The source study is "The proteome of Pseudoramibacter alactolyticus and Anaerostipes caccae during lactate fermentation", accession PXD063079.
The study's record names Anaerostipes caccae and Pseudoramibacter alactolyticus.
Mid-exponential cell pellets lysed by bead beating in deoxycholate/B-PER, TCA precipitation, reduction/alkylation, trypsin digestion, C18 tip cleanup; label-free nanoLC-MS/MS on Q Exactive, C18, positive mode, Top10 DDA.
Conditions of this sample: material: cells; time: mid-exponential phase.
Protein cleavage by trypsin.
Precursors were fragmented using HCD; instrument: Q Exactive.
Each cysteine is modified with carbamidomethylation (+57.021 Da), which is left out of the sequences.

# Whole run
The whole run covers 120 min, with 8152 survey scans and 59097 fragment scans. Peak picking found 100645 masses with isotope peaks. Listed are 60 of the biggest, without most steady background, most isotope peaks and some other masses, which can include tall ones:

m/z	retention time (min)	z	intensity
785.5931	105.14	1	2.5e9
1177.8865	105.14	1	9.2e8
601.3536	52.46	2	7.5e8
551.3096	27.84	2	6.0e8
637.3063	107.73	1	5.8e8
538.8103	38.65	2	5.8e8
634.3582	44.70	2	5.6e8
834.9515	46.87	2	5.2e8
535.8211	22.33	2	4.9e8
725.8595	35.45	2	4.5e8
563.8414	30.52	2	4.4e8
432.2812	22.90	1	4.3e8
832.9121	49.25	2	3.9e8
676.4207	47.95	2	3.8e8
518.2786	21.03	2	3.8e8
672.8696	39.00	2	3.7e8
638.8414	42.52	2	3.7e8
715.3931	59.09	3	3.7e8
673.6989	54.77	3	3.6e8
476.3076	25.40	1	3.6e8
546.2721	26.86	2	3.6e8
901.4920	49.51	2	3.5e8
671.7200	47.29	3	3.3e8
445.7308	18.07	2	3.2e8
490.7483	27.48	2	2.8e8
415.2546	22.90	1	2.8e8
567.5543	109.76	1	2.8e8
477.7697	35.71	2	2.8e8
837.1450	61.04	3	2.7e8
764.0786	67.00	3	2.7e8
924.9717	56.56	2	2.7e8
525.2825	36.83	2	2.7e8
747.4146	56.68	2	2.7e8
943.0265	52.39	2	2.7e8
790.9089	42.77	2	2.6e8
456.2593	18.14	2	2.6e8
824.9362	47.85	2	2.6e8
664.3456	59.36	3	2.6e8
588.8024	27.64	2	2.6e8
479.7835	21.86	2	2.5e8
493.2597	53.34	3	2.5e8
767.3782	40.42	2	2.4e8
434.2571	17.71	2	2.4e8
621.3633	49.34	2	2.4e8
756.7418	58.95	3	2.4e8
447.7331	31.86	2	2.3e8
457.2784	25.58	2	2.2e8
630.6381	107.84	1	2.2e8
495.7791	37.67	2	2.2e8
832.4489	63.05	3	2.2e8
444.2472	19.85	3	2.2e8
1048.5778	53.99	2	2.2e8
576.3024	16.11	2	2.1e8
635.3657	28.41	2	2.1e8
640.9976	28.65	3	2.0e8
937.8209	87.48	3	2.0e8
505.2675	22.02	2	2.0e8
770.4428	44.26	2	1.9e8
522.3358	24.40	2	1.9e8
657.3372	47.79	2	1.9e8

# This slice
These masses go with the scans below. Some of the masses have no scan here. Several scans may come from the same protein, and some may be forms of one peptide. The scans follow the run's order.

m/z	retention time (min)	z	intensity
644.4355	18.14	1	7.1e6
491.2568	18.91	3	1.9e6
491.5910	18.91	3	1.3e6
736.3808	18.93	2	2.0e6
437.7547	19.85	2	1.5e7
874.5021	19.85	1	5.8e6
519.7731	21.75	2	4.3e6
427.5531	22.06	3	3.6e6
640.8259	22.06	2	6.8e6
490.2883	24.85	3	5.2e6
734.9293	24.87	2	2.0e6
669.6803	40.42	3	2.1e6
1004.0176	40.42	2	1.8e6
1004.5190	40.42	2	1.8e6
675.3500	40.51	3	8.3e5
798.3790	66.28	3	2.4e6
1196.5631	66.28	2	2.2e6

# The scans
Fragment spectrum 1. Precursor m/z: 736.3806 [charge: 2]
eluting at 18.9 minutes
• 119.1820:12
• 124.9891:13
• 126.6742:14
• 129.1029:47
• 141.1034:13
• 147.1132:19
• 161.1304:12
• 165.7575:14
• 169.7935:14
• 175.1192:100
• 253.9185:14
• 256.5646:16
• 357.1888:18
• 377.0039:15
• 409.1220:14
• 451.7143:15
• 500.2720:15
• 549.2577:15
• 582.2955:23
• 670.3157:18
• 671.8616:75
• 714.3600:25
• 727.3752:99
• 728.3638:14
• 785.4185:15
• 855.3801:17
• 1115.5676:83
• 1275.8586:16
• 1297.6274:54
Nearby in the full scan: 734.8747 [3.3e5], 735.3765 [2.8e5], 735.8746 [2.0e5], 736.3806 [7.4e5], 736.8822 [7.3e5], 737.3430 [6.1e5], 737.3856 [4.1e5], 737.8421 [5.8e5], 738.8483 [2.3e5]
Leading candidate: EARPSENAILTDR
Estimated confidence: 0.85
Alternative assignments: other, 0.15
Protein: Polyribonucleotide nucleotidyltransferase (pnp, B0M9S4, Anaerostipes caccae)
Explained peaks:
y1	175.1192
y10	1115.5676
y12++	671.8616
b3	357.1888
b6	670.3157
b12	1297.6274
y7-NH3	785.4185
p-H2O++	727.3752

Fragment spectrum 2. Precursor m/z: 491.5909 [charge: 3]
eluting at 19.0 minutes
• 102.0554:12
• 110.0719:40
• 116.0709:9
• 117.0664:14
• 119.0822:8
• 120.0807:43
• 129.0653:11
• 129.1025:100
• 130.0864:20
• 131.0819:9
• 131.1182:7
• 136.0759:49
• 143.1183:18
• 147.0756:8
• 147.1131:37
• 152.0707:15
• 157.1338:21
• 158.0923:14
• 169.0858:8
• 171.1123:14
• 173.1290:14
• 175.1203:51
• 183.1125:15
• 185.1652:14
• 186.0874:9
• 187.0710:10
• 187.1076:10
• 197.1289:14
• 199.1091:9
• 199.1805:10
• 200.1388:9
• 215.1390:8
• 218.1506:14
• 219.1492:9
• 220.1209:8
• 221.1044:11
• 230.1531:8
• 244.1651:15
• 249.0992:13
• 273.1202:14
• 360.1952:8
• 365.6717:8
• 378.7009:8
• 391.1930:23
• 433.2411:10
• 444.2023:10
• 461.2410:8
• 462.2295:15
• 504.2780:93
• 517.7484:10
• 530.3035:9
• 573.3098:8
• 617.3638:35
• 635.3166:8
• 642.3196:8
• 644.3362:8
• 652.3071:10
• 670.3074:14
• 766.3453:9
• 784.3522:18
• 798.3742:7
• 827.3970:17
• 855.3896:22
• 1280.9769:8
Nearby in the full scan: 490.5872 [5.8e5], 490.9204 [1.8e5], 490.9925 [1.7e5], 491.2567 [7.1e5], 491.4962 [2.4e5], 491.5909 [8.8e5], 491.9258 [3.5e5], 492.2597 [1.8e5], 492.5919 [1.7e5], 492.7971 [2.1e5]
Leading candidate: EARPSENAILTDR via the M+1 peak
Estimated confidence: 0.99
Protein: Polyribonucleotide nucleotidyltransferase (pnp, B0M9S4, Anaerostipes caccae)
Explained peaks:
y1	175.1203
y3	391.1930
y4	504.2780
y5	617.3638
b6	670.3074
b7	784.3522
b8	855.3896
y1-NH3	158.0923
y2-NH3	273.1202
b6-H2O	652.3071
b7-H2O	766.3453
a1	102.0554
a6	642.3196
a8	827.3970

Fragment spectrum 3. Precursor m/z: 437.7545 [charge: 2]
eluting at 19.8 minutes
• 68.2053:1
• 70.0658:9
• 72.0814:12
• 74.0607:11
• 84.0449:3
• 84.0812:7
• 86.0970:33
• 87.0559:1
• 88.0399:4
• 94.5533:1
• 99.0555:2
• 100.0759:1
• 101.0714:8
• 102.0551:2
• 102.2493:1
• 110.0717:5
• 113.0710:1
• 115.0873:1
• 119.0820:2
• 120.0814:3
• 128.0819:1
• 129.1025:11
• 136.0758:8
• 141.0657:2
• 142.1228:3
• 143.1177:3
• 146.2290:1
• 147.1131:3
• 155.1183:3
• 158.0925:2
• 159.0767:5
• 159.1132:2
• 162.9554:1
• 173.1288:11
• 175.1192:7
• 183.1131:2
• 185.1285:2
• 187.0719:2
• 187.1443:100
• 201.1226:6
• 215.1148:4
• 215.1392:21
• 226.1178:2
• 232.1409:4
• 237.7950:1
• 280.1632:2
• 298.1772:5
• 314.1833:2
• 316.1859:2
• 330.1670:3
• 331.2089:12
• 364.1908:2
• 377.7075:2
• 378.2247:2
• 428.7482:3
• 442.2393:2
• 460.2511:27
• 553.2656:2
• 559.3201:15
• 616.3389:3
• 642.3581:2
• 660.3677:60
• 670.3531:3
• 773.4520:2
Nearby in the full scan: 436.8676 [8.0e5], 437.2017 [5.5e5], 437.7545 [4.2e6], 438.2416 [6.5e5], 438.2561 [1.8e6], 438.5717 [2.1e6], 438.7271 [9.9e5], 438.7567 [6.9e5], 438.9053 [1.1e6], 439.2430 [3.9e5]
Leading candidate: TLTVEVGR
Estimated confidence: 0.99
Protein: Polyribonucleotide nucleotidyltransferase (pnp, B0M9S4, Anaerostipes caccae)
Explained peaks:
y1	175.1192
y2	232.1409
y3	331.2089
y4	460.2511
y5	559.3201
y5++	280.1632
y6	660.3677
y7	773.4520
b2	215.1392
b3	316.1859
y1-NH3	158.0925
y2-NH3	215.1148
y3-NH3	314.1833
y4-H2O	442.2393
y6-H2O	642.3581
y7-H2O++	378.2247
b3-H2O	298.1772
a1	74.0607
a2	187.1443
p-H2O++	428.7482
internal TV-CO	173.1288
internal TV-H2O	183.1131
internal TV	201.1226
internal TVE	330.1670
imm V	72.0814
imm E-H2O	84.0449
imm L/I	86.0970
imm E	102.0551

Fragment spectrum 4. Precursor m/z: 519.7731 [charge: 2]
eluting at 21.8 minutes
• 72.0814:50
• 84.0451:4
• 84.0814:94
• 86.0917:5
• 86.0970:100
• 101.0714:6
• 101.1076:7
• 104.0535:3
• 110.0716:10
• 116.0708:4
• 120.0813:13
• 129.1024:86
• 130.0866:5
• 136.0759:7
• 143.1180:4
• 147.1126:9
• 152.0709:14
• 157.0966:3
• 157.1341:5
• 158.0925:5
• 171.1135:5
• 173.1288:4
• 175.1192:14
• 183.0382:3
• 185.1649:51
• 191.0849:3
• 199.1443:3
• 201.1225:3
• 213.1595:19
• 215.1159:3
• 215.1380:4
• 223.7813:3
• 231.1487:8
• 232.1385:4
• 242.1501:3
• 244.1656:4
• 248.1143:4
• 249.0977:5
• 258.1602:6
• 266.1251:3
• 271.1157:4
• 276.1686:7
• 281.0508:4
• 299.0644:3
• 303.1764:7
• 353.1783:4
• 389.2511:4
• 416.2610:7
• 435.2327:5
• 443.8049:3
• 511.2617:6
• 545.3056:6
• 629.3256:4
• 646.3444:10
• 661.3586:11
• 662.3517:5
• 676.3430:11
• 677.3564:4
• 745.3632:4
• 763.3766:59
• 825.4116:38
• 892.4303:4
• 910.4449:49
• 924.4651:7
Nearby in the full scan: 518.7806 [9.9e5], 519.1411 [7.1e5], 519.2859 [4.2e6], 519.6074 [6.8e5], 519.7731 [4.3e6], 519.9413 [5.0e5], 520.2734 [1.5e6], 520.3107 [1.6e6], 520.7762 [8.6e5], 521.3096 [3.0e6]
Leading candidate: KFSMELAGR
Estimated confidence: 0.99
Protein: Polyribonucleotide nucleotidyltransferase (pnp, B0M9S4, Anaerostipes caccae)
Explained peaks:
y1	175.1192
y2	232.1385
y3	303.1764
y4	416.2610
y5	545.3056
y6	676.3430
y7	763.3766
y8	910.4449
b2	276.1686
y1-NH3	158.0925
y2-NH3	215.1159
y7-H2O	745.3632
y8-H2O	892.4303
b2-H2O	258.1602
a1	101.1076
p-NH3++	511.2617
internal LAG	242.1501
imm E-H2O	84.0451
imm K-NH3	84.0814
imm L/I	86.0970
imm M	104.0535
imm F	120.0813

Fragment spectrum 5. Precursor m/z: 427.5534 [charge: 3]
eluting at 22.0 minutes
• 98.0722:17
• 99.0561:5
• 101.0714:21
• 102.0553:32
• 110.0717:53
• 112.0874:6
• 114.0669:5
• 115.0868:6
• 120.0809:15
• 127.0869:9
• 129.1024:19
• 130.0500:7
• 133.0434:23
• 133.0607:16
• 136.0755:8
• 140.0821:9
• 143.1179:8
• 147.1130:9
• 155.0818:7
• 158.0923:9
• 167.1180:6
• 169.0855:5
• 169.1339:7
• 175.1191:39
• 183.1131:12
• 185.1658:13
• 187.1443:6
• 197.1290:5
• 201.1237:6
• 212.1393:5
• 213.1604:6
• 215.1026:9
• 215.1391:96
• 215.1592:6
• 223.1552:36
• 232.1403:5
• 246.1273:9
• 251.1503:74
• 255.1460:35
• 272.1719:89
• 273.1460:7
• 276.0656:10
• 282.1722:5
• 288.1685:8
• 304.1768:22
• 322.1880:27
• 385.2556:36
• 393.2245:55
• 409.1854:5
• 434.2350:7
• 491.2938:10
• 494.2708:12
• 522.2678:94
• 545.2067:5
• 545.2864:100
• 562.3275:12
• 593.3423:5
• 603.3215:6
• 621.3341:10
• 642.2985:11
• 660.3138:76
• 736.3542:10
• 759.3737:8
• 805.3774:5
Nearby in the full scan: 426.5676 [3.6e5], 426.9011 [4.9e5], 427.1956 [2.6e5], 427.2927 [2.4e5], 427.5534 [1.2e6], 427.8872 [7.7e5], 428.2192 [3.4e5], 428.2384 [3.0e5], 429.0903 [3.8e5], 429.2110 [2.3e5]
Leading candidate: HLAAEVDCLPR
Estimated confidence: 0.99
Protein: Polyribonucleotide nucleotidyltransferase (pnp, B0M9S4, Anaerostipes caccae)
Explained peaks:
y1	175.1191
y2	272.1719
y3	385.2556
y4	545.2864
y4++	273.1460
y5	660.3138
b2	251.1503
b3	322.1880
b4	393.2245
b5	522.2678
b6	621.3341
y1-NH3	158.0923
y2-NH3	255.1460
y5-H2O	642.2985
b3-H2O	304.1768
b6-H2O	603.3215
a2	223.1552
a5	494.2708
a6	593.3423
internal VD	215.1026
internal DC	276.0656
imm E	102.0553
imm H	110.0717
imm R-NH3	112.0874
imm C(cam)	133.0434

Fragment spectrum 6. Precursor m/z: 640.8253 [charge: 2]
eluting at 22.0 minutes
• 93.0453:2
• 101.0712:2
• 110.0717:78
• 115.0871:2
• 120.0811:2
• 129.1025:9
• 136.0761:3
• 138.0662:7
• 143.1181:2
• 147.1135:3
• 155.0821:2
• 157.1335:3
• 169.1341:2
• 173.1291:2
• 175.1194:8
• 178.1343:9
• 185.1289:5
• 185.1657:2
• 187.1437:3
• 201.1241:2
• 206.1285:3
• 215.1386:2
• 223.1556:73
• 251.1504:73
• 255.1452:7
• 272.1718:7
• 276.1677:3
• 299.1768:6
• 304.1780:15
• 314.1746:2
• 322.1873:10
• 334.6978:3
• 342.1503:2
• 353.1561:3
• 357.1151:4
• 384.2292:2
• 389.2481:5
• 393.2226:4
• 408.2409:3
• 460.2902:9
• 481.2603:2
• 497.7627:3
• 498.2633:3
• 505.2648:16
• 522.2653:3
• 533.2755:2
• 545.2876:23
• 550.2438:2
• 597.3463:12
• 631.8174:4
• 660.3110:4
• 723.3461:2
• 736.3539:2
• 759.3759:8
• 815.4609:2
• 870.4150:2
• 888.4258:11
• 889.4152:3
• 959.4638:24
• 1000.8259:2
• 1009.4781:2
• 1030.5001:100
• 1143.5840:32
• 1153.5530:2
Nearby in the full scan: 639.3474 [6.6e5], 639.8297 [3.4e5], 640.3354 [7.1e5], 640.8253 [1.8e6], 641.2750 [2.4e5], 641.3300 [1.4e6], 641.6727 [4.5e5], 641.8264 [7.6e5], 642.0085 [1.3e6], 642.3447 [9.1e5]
The same neutral mass as scan 5, in a different charge state and at about the same time. Shared peaks include scan 5's b2, b3, b4, b5, y1, y2, y4 and y5.
Leading candidate: HLAAEVDCLPR
Estimated confidence: 0.99
Protein: Polyribonucleotide nucleotidyltransferase (pnp, B0M9S4, Anaerostipes caccae)
Explained peaks:
y1	175.1194
y2	272.1718
y4	545.2876
y5	660.3110
y6	759.3759
y7	888.4258
y8	959.4638
y9	1030.5001
y10	1143.5840
b2	251.1504
b3	322.1873
b4	393.2226
b5	522.2653
b9	1009.4781
y2-NH3	255.1452
y7-H2O	870.4150
b3-H2O	304.1780
a2	223.1556
p-H2O++	631.8174
internal LA-CO	157.1335
internal LA	185.1289
imm H	110.0717

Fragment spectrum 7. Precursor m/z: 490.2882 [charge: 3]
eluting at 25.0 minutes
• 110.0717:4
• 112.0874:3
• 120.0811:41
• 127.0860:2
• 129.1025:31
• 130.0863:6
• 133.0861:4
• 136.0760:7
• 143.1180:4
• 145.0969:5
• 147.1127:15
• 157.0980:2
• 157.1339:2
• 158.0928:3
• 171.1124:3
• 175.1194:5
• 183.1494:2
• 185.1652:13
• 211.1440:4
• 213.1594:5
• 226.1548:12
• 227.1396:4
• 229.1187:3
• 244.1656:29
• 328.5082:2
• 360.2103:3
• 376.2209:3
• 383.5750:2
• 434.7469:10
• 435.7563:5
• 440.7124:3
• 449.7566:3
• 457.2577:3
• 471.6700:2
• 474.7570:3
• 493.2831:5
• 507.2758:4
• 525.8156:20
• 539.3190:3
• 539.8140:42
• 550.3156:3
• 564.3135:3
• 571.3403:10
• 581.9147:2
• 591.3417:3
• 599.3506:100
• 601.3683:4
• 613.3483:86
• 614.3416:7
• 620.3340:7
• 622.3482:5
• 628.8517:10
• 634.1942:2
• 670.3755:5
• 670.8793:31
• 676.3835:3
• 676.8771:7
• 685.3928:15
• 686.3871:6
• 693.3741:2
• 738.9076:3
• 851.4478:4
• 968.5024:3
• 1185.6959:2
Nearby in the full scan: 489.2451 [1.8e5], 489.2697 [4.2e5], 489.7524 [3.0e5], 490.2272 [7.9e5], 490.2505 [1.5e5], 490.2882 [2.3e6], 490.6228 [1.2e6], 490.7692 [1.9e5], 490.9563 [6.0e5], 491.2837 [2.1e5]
Leading candidate: VIDRPMRPLFPK
Estimated confidence: 0.99
Protein: Polyribonucleotide nucleotidyltransferase (pnp, B0M9S4, Anaerostipes caccae)
Explained peaks:
y1	147.1127
y2	244.1656
y5	601.3683
y8++	493.2831
y9++	571.3403
y10++	628.8517
y11++	685.3928
b2	213.1594
b7++	434.7469
b9++	539.8140
b10++	613.3483
y1-H2O	129.1025
y1-NH3	130.0863
y2-H2O	226.1548
y2-NH3	227.1396
y10-NH3++	620.3340
y11-H2O++	676.3835
y11-NH3++	676.8771
b5-NH3	564.3135
b7-NH3	851.4478
b8-NH3++	474.7570
a2	185.1652
internal PL-CO	183.1494
internal PL	211.1440
internal ID	229.1187
imm R-NH3	112.0874
imm F	120.0811

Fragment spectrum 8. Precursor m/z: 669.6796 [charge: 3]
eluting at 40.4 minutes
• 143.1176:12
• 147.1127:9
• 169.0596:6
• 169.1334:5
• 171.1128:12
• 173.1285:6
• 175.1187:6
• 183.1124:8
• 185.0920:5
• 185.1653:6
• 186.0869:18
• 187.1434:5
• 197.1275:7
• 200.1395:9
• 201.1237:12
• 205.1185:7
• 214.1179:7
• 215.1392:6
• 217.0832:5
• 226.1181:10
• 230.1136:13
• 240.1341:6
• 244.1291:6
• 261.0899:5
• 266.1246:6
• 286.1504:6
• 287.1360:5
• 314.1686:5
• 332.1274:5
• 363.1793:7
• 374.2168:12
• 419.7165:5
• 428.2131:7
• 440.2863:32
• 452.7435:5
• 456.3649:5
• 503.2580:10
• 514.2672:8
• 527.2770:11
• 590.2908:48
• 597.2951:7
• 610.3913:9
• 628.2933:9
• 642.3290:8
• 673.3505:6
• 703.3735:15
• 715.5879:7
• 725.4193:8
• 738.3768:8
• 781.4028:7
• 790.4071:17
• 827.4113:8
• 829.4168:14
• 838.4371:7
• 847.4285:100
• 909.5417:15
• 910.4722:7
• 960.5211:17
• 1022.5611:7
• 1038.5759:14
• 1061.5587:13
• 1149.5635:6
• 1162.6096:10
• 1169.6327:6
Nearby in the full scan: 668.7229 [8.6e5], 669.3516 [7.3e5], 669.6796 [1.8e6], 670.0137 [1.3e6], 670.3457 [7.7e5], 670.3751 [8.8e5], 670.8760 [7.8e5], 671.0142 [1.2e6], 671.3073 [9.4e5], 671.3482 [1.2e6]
Leading candidate: GQTQVMTVTTLGSLSEAQR
Estimated confidence: 0.99
Protein: Polyribonucleotide nucleotidyltransferase (pnp, B0M9S4, Anaerostipes caccae)
Explained peaks:
y1	175.1187
y3	374.2168
y4	503.2580
y5	590.2908
y6	703.3735
y7	790.4071
y8	847.4285
y9	960.5211
y10	1061.5587
y11	1162.6096
b2	186.0869
b3	287.1360
b5	514.2672
y2-NH3	286.1504
y8-H2O	829.4168
y13-NH3++	673.3505
y14-H2O++	738.3768
b2-NH3	169.0596
b8-H2O	827.4113
internal TV-CO	173.1285
internal TV-H2O	183.1124
internal TL-CO	187.1434
internal TL-H2O	197.1275
internal TV	201.1237
internal TL	215.1392
internal SE	217.0832
internal QT	230.1136
Probably mixed in: AVMEALDGLPPVK/2 at m/z 670.37, with y1 147.1127, b2 171.1128, y4 440.2863, y6 610.3913, y7 725.4193, y9 909.5417, y11 1169.6327

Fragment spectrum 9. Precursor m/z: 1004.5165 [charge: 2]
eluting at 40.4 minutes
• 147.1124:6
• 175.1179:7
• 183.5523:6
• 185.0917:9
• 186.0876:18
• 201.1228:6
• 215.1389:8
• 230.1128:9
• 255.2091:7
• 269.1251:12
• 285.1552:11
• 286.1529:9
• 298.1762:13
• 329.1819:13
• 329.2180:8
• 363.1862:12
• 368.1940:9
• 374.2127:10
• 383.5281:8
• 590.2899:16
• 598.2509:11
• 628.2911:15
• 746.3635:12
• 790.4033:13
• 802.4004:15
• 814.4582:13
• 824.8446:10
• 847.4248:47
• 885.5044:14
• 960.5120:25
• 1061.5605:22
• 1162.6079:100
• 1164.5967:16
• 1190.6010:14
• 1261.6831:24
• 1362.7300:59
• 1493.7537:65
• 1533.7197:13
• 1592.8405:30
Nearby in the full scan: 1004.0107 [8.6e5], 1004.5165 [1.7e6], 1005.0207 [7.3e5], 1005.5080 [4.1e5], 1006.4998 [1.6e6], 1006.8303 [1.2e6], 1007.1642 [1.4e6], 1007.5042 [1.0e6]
Leading candidate: GQTQVMTVTTLGSLSEAQR via the M+1 peak
Estimated confidence: 0.99
Protein: Polyribonucleotide nucleotidyltransferase (pnp, B0M9S4, Anaerostipes caccae)
Explained peaks:
y1	175.1179
y3	374.2127
y5	590.2899
y7	790.4033
y8	847.4248
y9	960.5120
y10	1061.5605
y11	1162.6079
y12	1261.6831
y13	1362.7300
y14	1493.7537
y15	1592.8405
b2	186.0876
b7	746.3635
y2-NH3	286.1529
b3-H2O	269.1251
internal TV	201.1228
internal TL	215.1389
internal QT	230.1128
internal TQV	329.1819

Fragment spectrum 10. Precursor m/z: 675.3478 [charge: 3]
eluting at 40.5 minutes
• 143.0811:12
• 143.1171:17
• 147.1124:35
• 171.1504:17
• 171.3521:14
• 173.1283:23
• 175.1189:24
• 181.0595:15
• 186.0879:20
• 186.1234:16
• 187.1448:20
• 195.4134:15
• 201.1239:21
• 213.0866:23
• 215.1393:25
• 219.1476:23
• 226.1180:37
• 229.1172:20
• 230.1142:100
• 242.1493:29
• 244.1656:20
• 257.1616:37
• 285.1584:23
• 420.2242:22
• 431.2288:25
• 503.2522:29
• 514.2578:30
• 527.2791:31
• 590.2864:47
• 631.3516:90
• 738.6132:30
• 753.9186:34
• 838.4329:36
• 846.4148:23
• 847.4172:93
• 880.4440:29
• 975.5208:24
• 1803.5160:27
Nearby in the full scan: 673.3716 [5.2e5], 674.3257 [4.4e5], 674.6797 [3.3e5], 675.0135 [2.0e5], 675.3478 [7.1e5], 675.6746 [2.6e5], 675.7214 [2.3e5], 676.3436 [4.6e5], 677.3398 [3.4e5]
Leading candidate: GQTQVM[+15.9949]TVTTLGSLSEAQR via the M+1 peak
Estimated confidence: 0.90
Protein: Polyribonucleotide nucleotidyltransferase (pnp, B0M9S4, Anaerostipes caccae)
Explained peaks:
y1	175.1189
y4	503.2522
y5	590.2864
y8	847.4172
y12++	631.3516
b2	186.0879
b5	514.2578

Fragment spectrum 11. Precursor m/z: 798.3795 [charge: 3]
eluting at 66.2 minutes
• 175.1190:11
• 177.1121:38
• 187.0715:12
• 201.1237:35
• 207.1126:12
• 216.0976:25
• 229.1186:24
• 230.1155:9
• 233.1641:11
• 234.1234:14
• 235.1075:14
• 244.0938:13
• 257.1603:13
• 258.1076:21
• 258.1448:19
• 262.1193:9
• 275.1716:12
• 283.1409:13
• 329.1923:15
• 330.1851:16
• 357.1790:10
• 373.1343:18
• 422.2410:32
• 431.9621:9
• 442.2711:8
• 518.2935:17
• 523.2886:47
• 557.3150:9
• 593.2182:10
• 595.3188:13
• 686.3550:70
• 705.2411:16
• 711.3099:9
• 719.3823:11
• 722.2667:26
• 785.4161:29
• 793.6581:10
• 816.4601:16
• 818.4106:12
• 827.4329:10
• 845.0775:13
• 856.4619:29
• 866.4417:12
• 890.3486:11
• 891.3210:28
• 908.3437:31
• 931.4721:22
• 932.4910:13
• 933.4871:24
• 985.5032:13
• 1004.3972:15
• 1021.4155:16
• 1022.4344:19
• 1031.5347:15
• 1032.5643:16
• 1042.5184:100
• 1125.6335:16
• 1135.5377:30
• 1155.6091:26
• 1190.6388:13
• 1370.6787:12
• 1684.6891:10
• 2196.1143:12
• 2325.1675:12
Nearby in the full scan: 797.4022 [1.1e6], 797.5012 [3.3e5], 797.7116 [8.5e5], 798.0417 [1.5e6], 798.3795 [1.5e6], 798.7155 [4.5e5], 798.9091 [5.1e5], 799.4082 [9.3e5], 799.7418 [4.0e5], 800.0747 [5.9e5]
Leading candidate: YADNEEWLSQIGEAVYTFQK via the M+2 peak
Estimated confidence: 0.99
Protein: Polyribonucleotide nucleotidyltransferase (pnp, B0M9S4, Anaerostipes caccae)
Explained peaks:
y2	275.1716
y3	422.2410
y4	523.2886
y5	686.3550
y6	785.4161
y7	856.4619
y8	985.5032
y9	1042.5184
y10	1155.6091
y12	1370.6787
b2	235.1075
b5	593.2182
b6	722.2667
b7	908.3437
b8	1021.4155
y2-H2O	257.1603
y2-NH3	258.1448
b6-NH3	705.2411
b7-H2O	890.3486
b7-NH3	891.3210
b8-NH3	1004.3972
a2	207.1126
internal AD	187.0715
internal LS	201.1237
internal SQ	216.0976
internal NE	244.0938
internal GEA	258.1076
internal GEAV	357.1790
internal NEE	373.1343

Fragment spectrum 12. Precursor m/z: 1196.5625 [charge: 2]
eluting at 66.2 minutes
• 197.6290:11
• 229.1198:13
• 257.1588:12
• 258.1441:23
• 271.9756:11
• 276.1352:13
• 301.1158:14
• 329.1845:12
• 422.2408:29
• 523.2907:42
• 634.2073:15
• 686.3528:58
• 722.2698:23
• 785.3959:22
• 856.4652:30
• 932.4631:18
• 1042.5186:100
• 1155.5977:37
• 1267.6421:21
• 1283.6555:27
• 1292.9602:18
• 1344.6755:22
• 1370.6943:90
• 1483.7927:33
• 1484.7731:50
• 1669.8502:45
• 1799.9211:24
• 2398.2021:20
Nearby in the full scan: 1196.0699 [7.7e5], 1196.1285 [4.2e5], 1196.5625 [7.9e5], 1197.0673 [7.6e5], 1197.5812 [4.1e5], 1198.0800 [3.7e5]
Leading candidate: YADNEEWLSQIGEAVYTFQK via the M+1 peak
Estimated confidence: 0.98
Protein: Polyribonucleotide nucleotidyltransferase (pnp, B0M9S4, Anaerostipes caccae)
Explained peaks:
y3	422.2408
y4	523.2907
y5	686.3528
y7	856.4652
y9	1042.5186
y10	1155.5977
y11	1283.6555
y12	1370.6943
y13	1483.7927
y14	1669.8502
b6	722.2698
y2-NH3	258.1441
internal FQ	276.1352
internal ADN	301.1158
internal LSQ	329.1845

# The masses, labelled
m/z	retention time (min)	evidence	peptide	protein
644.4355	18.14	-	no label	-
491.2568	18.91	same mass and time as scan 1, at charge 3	EARPSENAILTDR	pnp
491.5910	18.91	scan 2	EARPSENAILTDR via the M+1 peak	pnp
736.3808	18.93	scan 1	EARPSENAILTDR	pnp
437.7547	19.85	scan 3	TLTVEVGR	pnp
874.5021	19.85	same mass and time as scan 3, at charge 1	TLTVEVGR	pnp
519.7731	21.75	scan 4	KFSMELAGR	pnp
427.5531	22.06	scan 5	HLAAEVDCLPR	pnp
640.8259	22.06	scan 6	HLAAEVDCLPR	pnp
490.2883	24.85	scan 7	VIDRPMRPLFPK	pnp
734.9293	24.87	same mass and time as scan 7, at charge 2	VIDRPMRPLFPK	pnp
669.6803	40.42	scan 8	GQTQVMTVTTLGSLSEAQR	pnp
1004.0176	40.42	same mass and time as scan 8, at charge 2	GQTQVMTVTTLGSLSEAQR	pnp
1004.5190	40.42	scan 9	GQTQVMTVTTLGSLSEAQR via the M+1 peak	pnp
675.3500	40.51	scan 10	GQTQVM[+15.9949]TVTTLGSLSEAQR via the M+1 peak	pnp
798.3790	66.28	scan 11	YADNEEWLSQIGEAVYTFQK via the M+2 peak	pnp
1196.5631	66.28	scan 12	YADNEEWLSQIGEAVYTFQK via the M+1 peak	pnp

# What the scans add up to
- Scans 1, 2, 3, 4, 5, 6, 7, 8, 9, 10, 11 and 12: 7 peptides of Polyribonucleotide nucleotidyltransferase (pnp, B0M9S4, Anaerostipes caccae). These scans cover residues 22-38, 97-121, 298-317, 341-351 and 361-379 of its 713 residues.